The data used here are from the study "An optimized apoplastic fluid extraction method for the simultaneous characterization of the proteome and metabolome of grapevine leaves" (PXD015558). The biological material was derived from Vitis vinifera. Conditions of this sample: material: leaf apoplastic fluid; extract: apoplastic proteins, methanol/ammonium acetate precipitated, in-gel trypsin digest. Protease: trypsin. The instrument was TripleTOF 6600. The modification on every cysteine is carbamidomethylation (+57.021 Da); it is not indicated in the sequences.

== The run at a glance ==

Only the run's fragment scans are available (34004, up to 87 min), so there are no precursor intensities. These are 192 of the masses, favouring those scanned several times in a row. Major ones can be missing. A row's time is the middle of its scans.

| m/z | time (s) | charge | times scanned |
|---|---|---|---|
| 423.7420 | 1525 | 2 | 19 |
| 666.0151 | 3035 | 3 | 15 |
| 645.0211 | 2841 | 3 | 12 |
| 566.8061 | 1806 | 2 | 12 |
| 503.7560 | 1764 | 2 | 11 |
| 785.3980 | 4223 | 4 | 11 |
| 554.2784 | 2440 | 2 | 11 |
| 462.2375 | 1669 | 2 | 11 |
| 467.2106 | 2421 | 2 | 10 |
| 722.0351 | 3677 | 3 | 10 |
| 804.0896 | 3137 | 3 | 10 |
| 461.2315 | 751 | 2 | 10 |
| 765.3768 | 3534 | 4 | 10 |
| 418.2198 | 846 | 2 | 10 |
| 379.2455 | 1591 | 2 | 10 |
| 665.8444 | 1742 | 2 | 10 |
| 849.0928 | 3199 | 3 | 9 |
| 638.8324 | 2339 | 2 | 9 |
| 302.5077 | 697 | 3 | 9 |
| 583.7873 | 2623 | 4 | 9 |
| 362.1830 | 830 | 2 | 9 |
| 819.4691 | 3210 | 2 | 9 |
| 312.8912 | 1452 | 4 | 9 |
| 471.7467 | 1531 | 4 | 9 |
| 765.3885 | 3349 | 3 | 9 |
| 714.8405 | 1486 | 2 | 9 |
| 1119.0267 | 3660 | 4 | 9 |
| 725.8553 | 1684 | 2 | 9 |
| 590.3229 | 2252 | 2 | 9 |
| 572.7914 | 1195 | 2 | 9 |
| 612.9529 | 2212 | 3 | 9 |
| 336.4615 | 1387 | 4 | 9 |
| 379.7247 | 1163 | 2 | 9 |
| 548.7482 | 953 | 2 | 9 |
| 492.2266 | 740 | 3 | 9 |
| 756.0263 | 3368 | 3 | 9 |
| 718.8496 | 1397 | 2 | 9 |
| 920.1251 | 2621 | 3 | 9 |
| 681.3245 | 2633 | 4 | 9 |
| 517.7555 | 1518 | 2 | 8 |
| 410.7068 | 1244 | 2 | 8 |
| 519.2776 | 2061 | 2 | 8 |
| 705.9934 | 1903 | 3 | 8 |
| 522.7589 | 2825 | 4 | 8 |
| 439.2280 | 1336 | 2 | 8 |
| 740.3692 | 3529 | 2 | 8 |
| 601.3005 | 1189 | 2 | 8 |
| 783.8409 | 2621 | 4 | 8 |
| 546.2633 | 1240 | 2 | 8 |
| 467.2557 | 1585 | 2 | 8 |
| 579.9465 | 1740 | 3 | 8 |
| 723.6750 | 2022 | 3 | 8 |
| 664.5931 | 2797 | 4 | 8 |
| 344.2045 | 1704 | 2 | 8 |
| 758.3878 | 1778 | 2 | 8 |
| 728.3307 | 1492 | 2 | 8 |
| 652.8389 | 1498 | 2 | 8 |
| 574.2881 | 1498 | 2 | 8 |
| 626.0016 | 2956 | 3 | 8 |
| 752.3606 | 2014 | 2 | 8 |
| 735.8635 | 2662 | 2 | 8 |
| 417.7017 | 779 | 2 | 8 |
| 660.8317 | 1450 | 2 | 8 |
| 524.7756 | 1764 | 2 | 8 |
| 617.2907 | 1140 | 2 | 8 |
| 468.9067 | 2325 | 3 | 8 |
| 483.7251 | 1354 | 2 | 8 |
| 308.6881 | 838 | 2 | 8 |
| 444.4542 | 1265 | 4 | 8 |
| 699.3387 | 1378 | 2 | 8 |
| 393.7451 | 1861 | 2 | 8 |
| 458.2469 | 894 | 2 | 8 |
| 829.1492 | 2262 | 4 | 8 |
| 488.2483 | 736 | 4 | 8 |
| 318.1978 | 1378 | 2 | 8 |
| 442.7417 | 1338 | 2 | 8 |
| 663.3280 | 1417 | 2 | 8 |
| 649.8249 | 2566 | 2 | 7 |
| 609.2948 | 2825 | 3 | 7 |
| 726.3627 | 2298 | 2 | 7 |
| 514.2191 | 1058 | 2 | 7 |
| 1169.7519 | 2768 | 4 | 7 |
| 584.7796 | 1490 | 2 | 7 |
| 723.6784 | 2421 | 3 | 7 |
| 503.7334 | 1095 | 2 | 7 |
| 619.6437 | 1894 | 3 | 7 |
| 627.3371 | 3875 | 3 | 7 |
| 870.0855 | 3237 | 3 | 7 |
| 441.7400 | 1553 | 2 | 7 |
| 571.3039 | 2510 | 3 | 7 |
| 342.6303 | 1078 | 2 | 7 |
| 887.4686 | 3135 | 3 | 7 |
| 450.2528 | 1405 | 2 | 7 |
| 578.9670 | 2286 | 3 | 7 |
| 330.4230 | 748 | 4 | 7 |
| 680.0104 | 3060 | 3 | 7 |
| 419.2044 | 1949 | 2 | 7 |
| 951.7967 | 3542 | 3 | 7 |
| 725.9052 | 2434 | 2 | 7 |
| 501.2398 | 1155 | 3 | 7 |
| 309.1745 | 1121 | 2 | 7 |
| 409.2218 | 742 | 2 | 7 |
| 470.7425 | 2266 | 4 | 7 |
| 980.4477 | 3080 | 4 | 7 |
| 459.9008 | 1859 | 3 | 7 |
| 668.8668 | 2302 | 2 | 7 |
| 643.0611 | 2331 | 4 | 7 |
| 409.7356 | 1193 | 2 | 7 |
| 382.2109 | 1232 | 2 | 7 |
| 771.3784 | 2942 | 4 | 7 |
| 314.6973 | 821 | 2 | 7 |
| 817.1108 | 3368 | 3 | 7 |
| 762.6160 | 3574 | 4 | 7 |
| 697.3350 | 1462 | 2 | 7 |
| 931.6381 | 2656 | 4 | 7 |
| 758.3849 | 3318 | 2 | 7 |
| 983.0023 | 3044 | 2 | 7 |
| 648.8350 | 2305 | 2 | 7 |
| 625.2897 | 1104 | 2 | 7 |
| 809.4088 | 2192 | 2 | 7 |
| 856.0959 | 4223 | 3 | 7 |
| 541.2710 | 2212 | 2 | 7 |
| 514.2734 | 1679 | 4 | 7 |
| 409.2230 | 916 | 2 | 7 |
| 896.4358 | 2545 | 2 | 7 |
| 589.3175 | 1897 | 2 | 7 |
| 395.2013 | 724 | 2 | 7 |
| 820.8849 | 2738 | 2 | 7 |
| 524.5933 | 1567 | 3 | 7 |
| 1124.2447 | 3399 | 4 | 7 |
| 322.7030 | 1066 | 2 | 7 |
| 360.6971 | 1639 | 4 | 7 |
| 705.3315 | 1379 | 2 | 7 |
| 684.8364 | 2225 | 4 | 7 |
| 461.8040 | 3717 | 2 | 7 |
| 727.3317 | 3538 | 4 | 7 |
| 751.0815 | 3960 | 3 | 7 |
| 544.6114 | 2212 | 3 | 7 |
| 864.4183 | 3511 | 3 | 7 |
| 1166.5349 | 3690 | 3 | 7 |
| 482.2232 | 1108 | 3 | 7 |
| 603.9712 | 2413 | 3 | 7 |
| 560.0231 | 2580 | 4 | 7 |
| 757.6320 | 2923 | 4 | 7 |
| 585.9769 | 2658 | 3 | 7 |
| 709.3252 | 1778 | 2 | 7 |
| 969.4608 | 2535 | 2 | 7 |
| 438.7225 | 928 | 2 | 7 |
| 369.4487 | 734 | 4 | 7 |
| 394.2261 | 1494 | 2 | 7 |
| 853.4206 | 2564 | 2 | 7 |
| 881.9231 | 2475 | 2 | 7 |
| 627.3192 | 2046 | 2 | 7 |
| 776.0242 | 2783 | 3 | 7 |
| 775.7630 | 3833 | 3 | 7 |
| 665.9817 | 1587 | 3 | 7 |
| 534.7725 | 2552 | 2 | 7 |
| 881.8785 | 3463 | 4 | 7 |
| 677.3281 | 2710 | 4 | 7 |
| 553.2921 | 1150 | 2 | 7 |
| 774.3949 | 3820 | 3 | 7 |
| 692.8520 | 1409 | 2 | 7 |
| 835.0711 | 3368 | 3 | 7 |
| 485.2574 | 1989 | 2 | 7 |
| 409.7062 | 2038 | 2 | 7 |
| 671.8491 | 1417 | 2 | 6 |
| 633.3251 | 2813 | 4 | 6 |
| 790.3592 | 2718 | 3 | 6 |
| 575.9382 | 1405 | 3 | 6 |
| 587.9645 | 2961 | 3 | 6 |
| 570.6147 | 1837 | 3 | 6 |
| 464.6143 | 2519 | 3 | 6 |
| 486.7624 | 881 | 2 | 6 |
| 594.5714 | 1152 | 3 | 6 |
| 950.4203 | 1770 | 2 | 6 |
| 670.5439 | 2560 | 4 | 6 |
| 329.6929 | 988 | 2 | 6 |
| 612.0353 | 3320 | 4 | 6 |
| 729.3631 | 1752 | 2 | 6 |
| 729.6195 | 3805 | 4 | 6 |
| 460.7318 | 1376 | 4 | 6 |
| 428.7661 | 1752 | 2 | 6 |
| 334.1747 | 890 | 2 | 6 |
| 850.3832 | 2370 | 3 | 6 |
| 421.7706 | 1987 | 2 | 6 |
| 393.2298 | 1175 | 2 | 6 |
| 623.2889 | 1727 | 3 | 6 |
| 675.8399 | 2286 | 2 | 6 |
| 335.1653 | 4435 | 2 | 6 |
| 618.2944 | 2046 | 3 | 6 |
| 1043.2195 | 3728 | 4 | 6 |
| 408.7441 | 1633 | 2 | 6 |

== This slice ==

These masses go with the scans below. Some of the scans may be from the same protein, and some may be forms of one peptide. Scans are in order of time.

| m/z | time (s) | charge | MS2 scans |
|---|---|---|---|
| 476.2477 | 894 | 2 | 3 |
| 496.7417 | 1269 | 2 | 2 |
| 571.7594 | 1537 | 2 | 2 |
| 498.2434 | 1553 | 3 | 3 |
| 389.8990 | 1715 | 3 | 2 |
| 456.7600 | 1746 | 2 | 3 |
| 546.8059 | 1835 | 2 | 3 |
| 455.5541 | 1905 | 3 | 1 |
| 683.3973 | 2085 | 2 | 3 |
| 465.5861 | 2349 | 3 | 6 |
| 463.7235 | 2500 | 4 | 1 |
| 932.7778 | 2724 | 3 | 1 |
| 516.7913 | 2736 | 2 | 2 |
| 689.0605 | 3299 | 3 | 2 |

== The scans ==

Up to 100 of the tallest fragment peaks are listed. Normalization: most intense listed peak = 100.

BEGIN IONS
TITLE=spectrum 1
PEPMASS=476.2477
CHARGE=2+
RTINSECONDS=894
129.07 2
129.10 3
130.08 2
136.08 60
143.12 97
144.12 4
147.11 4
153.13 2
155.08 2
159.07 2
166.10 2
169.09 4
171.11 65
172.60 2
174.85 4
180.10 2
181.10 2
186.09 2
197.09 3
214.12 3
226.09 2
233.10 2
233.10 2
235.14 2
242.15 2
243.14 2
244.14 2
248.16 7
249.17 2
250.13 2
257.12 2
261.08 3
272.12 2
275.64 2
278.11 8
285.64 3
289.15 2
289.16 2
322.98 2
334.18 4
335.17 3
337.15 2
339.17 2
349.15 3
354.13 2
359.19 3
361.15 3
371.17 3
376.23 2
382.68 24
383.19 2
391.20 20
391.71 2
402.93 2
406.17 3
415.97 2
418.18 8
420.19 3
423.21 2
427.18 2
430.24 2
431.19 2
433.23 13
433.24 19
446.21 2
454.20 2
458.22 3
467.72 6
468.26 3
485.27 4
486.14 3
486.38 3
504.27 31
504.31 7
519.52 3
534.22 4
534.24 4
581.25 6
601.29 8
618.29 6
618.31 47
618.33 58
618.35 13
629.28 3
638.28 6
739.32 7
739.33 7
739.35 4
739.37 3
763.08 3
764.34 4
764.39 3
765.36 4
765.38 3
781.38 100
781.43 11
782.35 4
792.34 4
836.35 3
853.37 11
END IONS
Peptide call: AVYNAGQTK, 0.99
Protein: Fibronectin type III-like domain-containing protein (VitviT2T_027185, A0ABY9DQ91)
Peaks accounted for: 129.07: int. AG, 129.10: y1-H2O+, 130.08: y1-NH3+, 136.08: immonium Y, 143.12: a2+, 144.12: a2+ iso1, 147.11: y1+, 171.11: b2+, 186.09: int. NA, 244.14: y5-NH3++, 248.16: y2+, 257.12: int. AGQ, 278.11: int. YN, 334.18: b3+, 349.15: int. YNA, 359.19: y3-NH3+, 371.17: int. NAGQ, 376.23: y3+, 382.68: y7-NH3++, 391.20: y7++, 406.17: int. YNAG, 431.19: b4-NH3+, 433.24: y4+, 467.72: precursor-NH3++, 504.27: y5+, 601.29: y6-NH3+, 618.33: y6+, 764.34: y7-NH3+, 781.38: y7+

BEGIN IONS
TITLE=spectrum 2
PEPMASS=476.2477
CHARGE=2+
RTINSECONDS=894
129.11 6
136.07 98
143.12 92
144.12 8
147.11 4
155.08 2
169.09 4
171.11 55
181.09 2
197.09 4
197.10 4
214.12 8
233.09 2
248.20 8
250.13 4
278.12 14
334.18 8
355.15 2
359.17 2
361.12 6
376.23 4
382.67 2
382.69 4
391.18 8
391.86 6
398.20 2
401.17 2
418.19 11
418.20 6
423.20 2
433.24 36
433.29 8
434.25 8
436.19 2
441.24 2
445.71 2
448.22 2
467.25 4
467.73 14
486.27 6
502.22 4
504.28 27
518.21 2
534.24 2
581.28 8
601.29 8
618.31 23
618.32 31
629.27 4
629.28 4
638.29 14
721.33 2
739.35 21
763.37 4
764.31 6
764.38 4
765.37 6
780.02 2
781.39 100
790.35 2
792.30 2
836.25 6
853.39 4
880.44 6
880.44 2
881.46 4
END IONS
The same precursor as scan 1 and at about the same time. The peaks in common include scan 1's b2+, b3+, y1+, y3+, y4+, y5+, y6+ and y7+.
Peptide call: AVYNAGQTK, 0.99
Protein: Fibronectin type III-like domain-containing protein (VitviT2T_027185, A0ABY9DQ91)
Peaks accounted for: 129.11: y1-H2O+, 136.07: immonium Y, 143.12: a2+, 144.12: a2+ iso1, 147.11: y1+, 171.11: b2+, 278.12: int. YN, 334.18: b3+, 376.23: y3+, 382.69: y7-NH3++, 433.24: y4+, 434.25: y4+ iso1, 448.22: b4+, 467.25: precursor-H2O++, 467.73: precursor-NH3++, 486.27: y5-H2O+, 502.22: b5-NH3+, 504.28: y5+, 601.29: y6-NH3+, 618.32: y6+, 763.37: y7-H2O+, 764.38: y7-NH3+, 781.39: y7+, 880.44: y8+

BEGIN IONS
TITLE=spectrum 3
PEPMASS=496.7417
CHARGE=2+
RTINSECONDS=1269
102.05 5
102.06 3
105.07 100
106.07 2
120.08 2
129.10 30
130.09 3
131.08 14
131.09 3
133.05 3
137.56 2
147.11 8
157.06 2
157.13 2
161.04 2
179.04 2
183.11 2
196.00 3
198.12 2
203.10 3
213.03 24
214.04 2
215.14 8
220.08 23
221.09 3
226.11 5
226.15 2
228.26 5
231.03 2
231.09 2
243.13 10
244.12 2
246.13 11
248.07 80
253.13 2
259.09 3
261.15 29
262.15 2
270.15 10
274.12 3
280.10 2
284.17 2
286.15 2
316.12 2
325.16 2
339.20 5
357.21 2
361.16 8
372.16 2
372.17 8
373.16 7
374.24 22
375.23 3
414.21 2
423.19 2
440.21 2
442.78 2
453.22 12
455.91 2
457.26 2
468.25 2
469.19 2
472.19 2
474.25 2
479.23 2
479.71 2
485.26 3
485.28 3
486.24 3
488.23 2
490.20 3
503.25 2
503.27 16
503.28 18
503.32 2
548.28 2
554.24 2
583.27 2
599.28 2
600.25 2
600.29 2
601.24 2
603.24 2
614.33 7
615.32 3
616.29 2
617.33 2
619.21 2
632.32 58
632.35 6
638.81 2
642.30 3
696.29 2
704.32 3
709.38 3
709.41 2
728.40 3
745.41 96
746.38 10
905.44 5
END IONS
Peptide call: SCIEELNK, 0.99
Protein: Carboxypeptidase (VIT_04s0023g00700, D7SPN5)
Peaks accounted for: 102.05: immonium E, 129.10: y1-H2O+, 133.05: immonium C(cam), 215.14: int. IE-CO, 220.08: a2+, 231.09: int. EE-CO, 243.13: int. IE, 246.13: int. CI-CO, 248.07: b2+, 259.09: int. EE, 261.15: y2+, 262.15: y2+ iso1, 274.12: int. CI, 357.21: y3-NH3+, 361.16: b3+, 372.17: int. IEE, 374.24: y3+, 453.22: y7++, 485.26: y4-H2O+, 490.20: b4+, 503.28: y4+, 632.32: y5+, 745.41: y6+, 905.44: y7+

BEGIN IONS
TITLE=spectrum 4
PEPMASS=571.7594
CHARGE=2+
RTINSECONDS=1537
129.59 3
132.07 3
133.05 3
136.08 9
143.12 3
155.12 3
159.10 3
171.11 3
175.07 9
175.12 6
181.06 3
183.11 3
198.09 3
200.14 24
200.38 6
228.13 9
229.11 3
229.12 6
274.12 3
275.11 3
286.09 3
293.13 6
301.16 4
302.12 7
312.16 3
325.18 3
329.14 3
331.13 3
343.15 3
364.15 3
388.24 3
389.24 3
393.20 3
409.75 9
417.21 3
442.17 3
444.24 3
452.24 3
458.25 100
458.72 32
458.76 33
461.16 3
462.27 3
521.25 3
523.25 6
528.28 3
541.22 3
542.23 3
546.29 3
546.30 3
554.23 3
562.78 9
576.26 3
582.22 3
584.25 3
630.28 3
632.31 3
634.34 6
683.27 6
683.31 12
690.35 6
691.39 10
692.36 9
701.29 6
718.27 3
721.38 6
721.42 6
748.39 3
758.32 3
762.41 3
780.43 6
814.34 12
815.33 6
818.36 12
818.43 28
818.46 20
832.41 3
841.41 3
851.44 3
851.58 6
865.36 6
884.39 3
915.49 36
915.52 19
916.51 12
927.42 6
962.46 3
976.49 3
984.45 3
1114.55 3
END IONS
Peptide call: ASGIMCAYNR, 0.90
Protein: Fibronectin type III-like domain-containing protein (VitviT2T_027185, A0ABY9DQ91)
Peaks accounted for: 133.05: immonium C(cam), 136.08: immonium Y, 175.12: y1+, 198.09: b3-H2O+, 452.24: y3+, 523.25: y4+, 562.78: precursor-H2O++, 683.31: y5+, 814.34: y6+, 815.33: y6+ iso1, 927.42: y7+, 984.45: y8+

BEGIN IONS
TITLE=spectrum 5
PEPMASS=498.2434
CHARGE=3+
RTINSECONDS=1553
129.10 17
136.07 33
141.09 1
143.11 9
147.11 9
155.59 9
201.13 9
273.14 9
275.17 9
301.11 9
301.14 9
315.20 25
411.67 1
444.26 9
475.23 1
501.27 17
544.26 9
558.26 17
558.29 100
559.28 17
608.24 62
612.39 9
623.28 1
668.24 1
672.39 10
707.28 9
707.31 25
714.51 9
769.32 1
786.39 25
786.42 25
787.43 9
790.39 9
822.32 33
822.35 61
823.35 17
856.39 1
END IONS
Peptide call: HYSGYVDIGGEPAK, 0.99
Protein: Carboxypeptidase (VIT_04s0023g00700, D7SPN5)
Peaks accounted for: 129.10: y1-H2O+, 147.11: y1+, 273.14: a2+, 315.20: y3+, 411.67: b7++, 444.26: y4+, 501.27: y5+, 544.26: y11-H2O++, 558.29: y6+, 559.28: y6+ iso1, 608.24: b5+, 707.31: b6+, 786.39: y8+, 822.35: b7+, 823.35: b7+ iso1

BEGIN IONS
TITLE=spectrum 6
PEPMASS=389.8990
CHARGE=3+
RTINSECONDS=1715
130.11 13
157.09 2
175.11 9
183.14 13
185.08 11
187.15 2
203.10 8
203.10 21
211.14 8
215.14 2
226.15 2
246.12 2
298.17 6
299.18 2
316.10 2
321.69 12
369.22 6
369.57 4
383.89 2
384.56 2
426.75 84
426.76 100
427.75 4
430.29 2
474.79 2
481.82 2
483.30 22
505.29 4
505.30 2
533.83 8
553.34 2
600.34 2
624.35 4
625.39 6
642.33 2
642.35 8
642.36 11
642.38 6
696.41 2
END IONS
Peptide call: TTLPIPDRVR, 0.80 or anything else, 0.20
Protein: Fibronectin type III-like domain-containing protein (VitviT2T_027185, A0ABY9DQ91), if the peptide is right
Peaks accounted for: 175.11: a2+, 187.15: int. TL-CO, 203.10: b2+, 215.14: int. TL, 298.17: b3-H2O+, 299.18: b3-H2O+ iso1, 321.69: y5++, 369.22: y6-H2O++, 383.89: precursor-H2O+++, 426.76: y7++, 430.29: y3+, 474.79: y8-NH3++, 483.30: y8++, 533.83: y9++, 624.35: y5-H2O+, 642.38: y5+

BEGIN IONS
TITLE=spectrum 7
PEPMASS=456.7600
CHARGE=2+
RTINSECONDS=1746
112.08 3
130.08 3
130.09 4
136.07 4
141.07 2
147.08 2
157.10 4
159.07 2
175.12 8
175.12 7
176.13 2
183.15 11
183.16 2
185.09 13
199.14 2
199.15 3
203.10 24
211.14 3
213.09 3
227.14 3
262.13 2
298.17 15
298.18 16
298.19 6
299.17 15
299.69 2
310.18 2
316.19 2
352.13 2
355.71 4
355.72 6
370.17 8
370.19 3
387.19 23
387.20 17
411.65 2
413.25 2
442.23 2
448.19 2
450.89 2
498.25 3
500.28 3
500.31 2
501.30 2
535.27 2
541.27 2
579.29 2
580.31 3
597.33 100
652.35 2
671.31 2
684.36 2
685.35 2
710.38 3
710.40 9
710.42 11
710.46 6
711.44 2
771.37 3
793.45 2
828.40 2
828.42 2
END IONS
Peptide call: TTLPIPDR, 0.99
Protein: Fibronectin type III-like domain-containing protein (VitviT2T_027185, A0ABY9DQ91)
Peaks accounted for: 175.12: y1+, 176.13: y1+ iso1, 183.15: int. LP-CO, 185.09: b2-H2O+, 203.10: b2+, 211.14: int. LP, 213.09: int. PD, 298.18: b3-H2O+, 299.17: y5++, 316.19: b3+, 355.72: y6++, 370.17: y3-NH3+, 387.20: y3+, 413.25: b4+, 500.28: y4+, 580.31: y5-NH3+, 597.33: y5+, 710.42: y6+, 793.45: y7-H2O+

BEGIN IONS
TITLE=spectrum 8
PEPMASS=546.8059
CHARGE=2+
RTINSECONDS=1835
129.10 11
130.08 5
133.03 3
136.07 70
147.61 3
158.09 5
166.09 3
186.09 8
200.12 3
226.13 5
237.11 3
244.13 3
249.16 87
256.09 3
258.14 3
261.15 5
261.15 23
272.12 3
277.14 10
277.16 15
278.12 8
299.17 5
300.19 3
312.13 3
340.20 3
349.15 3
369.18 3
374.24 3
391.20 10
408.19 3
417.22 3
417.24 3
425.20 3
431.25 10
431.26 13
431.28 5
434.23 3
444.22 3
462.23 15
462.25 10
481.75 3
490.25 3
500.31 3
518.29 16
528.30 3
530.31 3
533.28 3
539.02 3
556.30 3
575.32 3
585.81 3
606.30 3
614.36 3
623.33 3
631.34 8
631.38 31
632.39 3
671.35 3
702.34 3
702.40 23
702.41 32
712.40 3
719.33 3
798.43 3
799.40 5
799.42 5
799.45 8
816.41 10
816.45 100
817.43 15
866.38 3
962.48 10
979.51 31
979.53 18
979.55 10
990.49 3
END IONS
Peptide call: IYNAISGLNK, 0.99
Protein: Carboxypeptidase (VIT_04s0023g00700, D7SPN5)
Peaks accounted for: 129.10: y1-H2O+, 130.08: y1-NH3+, 136.07: immonium Y, 158.09: int. NA-CO, 186.09: int. NA, 244.13: y2-NH3+, 249.16: a2+, 258.14: int. ISG, 261.15: y2+, 277.16: b2+, 278.12: int. YN, 299.17: int. NAI, 349.15: int. YNA, 374.24: y3+, 391.20: b3+, 431.26: y4+, 434.23: a4+, 444.22: b4-H2O+, 462.23: b4+, 481.75: y9-NH3++, 518.29: y5+, 575.32: b5+, 614.36: y6-NH3+, 631.38: y6+, 632.39: y6+ iso1, 702.34: b7-NH3+, 702.41: y7+, 798.43: y8-H2O+, 799.42: y8-NH3+, 816.45: y8+, 962.48: y9-NH3+, 979.53: y9+

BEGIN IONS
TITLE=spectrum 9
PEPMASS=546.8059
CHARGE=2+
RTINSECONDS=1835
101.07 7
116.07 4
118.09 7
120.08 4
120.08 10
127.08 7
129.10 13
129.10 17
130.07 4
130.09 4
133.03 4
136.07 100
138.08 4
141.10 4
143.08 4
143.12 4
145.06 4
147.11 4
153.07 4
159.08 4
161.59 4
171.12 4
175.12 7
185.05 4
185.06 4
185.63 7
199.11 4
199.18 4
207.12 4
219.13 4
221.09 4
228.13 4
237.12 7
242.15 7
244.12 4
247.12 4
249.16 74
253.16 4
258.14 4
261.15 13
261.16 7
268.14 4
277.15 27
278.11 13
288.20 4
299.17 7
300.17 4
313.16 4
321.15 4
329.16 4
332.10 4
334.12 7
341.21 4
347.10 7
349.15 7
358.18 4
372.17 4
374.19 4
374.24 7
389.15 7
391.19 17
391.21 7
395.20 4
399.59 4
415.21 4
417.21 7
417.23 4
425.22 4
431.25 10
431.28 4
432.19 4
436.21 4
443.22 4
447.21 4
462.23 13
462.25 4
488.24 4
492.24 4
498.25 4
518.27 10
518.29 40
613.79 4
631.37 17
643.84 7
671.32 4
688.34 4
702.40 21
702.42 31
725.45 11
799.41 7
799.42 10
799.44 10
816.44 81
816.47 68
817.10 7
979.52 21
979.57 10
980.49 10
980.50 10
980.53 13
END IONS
Same precursor as scan 8 and at about the same time. Shared peaks include scan 8's y2+, y3+, y4+, y5+, y6+, y7+, y8+ and y9+.
Peptide call: IYNAISGLNK, 0.99
Protein: Carboxypeptidase (VIT_04s0023g00700, D7SPN5)
Peaks accounted for: 129.10: y1-H2O+, 130.09: y1-NH3+, 136.07: immonium Y, 145.06: int. SG, 147.11: y1+, 228.13: int. LN, 244.12: y2-NH3+, 249.16: a2+, 258.14: int. ISG, 261.16: y2+, 277.15: b2+, 278.11: int. YN, 299.17: int. NAI, 349.15: int. YNA, 374.24: y3+, 391.19: b3+, 431.25: y4+, 462.23: b4+, 518.29: y5+, 631.37: y6+, 702.42: y7+, 799.42: y8-NH3+, 816.47: y8+, 979.52: y9+

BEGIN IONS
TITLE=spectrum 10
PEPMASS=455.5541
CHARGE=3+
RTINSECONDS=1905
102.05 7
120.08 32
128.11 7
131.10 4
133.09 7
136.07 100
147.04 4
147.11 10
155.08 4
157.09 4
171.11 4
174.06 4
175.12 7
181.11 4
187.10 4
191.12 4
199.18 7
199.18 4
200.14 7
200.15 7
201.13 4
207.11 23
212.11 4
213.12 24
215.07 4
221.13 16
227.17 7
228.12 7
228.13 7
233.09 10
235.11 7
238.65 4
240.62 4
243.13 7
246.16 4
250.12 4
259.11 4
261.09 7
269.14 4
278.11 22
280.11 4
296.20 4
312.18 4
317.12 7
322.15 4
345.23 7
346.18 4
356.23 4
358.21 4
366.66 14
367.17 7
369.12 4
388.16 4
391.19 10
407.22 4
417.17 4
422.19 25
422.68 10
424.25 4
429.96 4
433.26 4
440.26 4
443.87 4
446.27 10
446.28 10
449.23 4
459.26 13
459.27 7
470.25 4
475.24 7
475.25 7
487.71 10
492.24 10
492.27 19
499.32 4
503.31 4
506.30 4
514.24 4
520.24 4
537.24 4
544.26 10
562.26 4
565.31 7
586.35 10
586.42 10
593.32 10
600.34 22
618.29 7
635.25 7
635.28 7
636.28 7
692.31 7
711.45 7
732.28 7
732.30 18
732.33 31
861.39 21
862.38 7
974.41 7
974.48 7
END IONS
Peptide call: YNILEPCYHR, 0.99
Protein: Carboxypeptidase (VIT_04s0023g00700, D7SPN5)
Peaks accounted for: 102.05: immonium E, 136.07: immonium Y, 175.12: y1+, 250.12: a2+, 261.09: b2-NH3+, 278.11: b2+, 312.18: y2+, 366.66: y5++, 391.19: b3+, 422.19: y6-H2O++, 422.68: y6-NH3++, 470.25: int. NILE, 475.24: y3+, 487.71: y7++, 544.26: y8++, 635.28: y4+, 732.33: y5+, 861.39: y6+, 862.38: y6+ iso1, 974.48: y7+

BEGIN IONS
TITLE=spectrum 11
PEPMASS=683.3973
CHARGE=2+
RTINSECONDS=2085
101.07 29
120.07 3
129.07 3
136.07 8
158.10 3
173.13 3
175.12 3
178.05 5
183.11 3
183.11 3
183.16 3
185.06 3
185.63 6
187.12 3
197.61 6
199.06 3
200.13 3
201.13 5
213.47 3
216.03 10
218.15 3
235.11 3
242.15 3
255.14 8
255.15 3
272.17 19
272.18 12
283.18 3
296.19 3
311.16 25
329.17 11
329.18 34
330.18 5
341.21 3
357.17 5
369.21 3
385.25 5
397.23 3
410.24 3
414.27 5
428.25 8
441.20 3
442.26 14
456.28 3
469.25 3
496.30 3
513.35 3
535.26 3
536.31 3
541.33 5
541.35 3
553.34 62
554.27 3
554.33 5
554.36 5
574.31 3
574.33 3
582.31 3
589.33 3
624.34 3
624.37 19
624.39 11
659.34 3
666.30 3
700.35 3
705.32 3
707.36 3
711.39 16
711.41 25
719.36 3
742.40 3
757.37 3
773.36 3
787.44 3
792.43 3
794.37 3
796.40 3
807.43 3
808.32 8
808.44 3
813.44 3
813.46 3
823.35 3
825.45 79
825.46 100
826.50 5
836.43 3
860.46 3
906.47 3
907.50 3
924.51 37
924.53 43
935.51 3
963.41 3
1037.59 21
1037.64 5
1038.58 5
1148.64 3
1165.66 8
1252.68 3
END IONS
Peptide call: ISQLVNSAPAIPR, 0.99
Protein: Fibronectin type III-like domain-containing protein (VitviT2T_027185, A0ABY9DQ91)
Peaks accounted for: 101.07: immonium Q, 173.13: a2+, 175.12: y1+, 183.11: b2-H2O+, 201.13: b2+, 255.15: y2-NH3+, 272.17: y2+, 311.16: b3-H2O+, 329.18: b3+, 341.21: int. QLV, 385.25: y3+, 414.27: a4+, 428.25: int. SQLV, 442.26: b4+, 456.28: y4+, 536.31: y5-NH3+, 541.33: b5+, 553.34: y5+, 574.33: y11-H2O++, 624.39: y6+, 711.41: y7+, 742.40: b7+, 796.40: b8-NH3+, 807.43: y8-H2O+, 808.44: y8-NH3+, 813.44: b8+, 825.46: y8+, 907.50: y9-NH3+, 924.53: y9+, 1037.59: y10+, 1038.58: y10+ iso1, 1148.64: y11-NH3+, 1165.66: y11+, 1252.68: y12+

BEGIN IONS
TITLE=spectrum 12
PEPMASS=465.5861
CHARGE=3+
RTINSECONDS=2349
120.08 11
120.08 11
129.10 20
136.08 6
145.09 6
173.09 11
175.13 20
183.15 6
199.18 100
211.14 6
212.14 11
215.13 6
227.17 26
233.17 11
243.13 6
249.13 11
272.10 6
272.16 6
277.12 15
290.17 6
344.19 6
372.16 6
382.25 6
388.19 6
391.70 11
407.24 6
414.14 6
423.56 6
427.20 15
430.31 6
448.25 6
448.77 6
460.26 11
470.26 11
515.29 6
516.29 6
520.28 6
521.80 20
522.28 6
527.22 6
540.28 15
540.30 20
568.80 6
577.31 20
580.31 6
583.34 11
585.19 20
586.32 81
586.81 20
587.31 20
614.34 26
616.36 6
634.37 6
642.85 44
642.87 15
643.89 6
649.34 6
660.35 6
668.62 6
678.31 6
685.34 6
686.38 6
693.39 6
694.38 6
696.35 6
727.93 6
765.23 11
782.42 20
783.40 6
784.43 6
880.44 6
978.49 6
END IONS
Peptide call: no confident match

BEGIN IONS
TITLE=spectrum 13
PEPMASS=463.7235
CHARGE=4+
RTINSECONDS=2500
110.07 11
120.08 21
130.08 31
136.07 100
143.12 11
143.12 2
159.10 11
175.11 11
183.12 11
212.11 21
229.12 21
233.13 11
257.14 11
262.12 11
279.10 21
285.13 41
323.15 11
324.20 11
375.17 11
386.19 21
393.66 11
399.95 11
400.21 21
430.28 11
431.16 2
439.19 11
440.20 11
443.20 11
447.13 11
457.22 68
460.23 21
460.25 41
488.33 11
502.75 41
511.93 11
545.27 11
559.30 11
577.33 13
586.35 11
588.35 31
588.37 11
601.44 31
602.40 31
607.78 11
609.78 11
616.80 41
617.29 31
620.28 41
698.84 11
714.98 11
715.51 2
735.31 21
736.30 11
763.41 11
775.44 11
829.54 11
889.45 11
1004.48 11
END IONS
Peptide call: HFTAYDLDDWKGIDR, 0.99
Protein: Fibronectin type III-like domain-containing protein (VitviT2T_027185, A0ABY9DQ91)
Peaks accounted for: 110.07: immonium H, 120.08: immonium F, 136.07: immonium Y, 229.12: b4++, 257.14: a2+, 279.10: int. YD, 285.13: b2+, 386.19: b3+, 457.22: b4+, 460.25: y4+, 502.75: y8++, 559.30: y9++, 588.35: y5+, 607.78: y10-H2O++, 616.80: y10++, 620.28: b5+, 735.31: b6+, 889.45: y7+, 1004.48: y8+

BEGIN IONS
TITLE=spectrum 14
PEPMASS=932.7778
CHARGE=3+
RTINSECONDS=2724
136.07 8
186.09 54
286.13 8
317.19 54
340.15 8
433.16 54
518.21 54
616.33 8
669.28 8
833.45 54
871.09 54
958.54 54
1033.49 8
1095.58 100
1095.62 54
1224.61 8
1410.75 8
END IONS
Peptide call: GQPYGDIGPNQVCSVEHQTLALDAAR, 0.90
Protein: Fibronectin type III-like domain-containing protein (VitviT2T_027185, A0ABY9DQ91)
Peaks accounted for: 186.09: b2+, 317.19: y3+, 433.16: int. PYGD, 616.33: y6+, 958.54: y9+, 1033.49: y19++, 1095.58: y10+, 1224.61: y11+, 1410.75: y13+

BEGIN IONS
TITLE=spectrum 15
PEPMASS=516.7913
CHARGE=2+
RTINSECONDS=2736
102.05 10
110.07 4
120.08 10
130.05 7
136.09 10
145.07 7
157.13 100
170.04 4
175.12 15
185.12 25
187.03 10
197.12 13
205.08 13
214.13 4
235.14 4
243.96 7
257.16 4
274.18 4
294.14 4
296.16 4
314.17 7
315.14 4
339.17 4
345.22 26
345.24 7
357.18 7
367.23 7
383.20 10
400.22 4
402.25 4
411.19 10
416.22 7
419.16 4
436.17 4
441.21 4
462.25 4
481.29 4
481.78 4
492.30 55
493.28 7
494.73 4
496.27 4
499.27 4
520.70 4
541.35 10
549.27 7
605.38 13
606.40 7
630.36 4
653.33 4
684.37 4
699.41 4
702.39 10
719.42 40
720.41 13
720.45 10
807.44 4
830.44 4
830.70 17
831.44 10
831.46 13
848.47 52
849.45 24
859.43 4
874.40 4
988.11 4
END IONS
Peptide call: ALENLFAVR, 0.90
Protein: Fibronectin type III-like domain-containing protein (VitviT2T_027185, A0ABY9DQ91)
Peaks accounted for: 102.05: immonium E, 157.13: a2+, 175.12: y1+, 185.12: b2+, 257.16: y2-NH3+, 274.18: y2+, 296.16: b3-H2O+, 314.17: b3+, 339.17: int. LEN-H2O, 345.22: y3+, 357.18: int. LEN, 411.19: b4-NH3+, 416.22: y7-NH3++, 481.29: y8++, 492.30: y4+, 605.38: y5+, 702.39: y6-NH3+, 719.42: y6+, 830.44: y7-H2O+, 831.44: y7-NH3+, 848.47: y7+

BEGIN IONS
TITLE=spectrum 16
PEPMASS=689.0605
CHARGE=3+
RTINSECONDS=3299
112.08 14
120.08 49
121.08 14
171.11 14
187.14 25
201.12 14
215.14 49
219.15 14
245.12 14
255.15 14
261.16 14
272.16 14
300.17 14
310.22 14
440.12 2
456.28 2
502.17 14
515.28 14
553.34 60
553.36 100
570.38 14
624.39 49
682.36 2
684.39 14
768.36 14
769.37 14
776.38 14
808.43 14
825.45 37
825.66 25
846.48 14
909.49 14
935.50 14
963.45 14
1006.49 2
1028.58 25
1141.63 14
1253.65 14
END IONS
Against scan 11, the neutral mass is about 699.38 Da heavier. Recurring here: scan 11's y2+, y4+, y5+, y6+ and y8+. Shifted by that mass: scan 11's b3+ to 1028.58 (b9+ here), b4+ to 1141.63 (b10+ here).
Peptide call: LTLDEKISQLVNSAPAIPR, 0.90
Protein: Fibronectin type III-like domain-containing protein (VitviT2T_027185, A0ABY9DQ91)
Peaks accounted for: 112.08: immonium R-NH3, 187.14: a2+, 201.12: int. IS, 215.14: b2+, 255.15: y2-NH3+, 272.16: y2+, 310.22: b3-H2O+, 456.28: y4+, 553.34: y5+, 624.39: y6+, 682.36: b6-H2O+, 808.43: y8-NH3+, 825.45: y8+, 1028.58: b9+, 1141.63: b10+

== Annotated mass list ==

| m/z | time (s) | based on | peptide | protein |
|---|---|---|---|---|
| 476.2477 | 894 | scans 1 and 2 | AVYNAGQTK | Fibronectin type III-like domain-containing protein (A0ABY9DQ91) |
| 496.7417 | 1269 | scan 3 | SCIEELNK | Carboxypeptidase (D7SPN5) |
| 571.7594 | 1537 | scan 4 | ASGIMCAYNR | Fibronectin type III-like domain-containing protein (A0ABY9DQ91) |
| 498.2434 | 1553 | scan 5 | HYSGYVDIGGEPAK | Carboxypeptidase (D7SPN5) |
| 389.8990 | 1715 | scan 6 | TTLPIPDRVR (uncertain) | Fibronectin type III-like domain-containing protein (A0ABY9DQ91), if the peptide is right |
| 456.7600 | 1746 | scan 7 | TTLPIPDR | Fibronectin type III-like domain-containing protein (A0ABY9DQ91) |
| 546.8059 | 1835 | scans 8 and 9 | IYNAISGLNK | Carboxypeptidase (D7SPN5) |
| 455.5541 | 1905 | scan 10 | YNILEPCYHR | Carboxypeptidase (D7SPN5) |
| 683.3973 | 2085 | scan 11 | ISQLVNSAPAIPR | Fibronectin type III-like domain-containing protein (A0ABY9DQ91) |
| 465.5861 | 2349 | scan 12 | not assigned | - |
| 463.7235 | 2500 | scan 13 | HFTAYDLDDWKGIDR | Fibronectin type III-like domain-containing protein (A0ABY9DQ91) |
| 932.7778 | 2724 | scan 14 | GQPYGDIGPNQVCSVEHQTLALDAAR | Fibronectin type III-like domain-containing protein (A0ABY9DQ91) |
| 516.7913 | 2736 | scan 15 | ALENLFAVR | Fibronectin type III-like domain-containing protein (A0ABY9DQ91) |
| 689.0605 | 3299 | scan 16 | LTLDEKISQLVNSAPAIPR | Fibronectin type III-like domain-containing protein (A0ABY9DQ91) |

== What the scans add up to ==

- Scans 1, 2, 4, 7, 11, 13, 14, 15 and 16: 8 peptides of Fibronectin type III-like domain-containing protein (VitviT2T_027185, A0ABY9DQ91). These scans cover residues 46-53, 61-79, 142-150, 214-228, 257-266, 354-362 and 374-399 of its 774 residues. Scan 6 may belong here too.
- Scans 3, 5, 8, 9 and 10: 4 peptides of Carboxypeptidase (VIT_04s0023g00700, D7SPN5). These scans cover residues 84-97 and 300-327 of its 534 residues.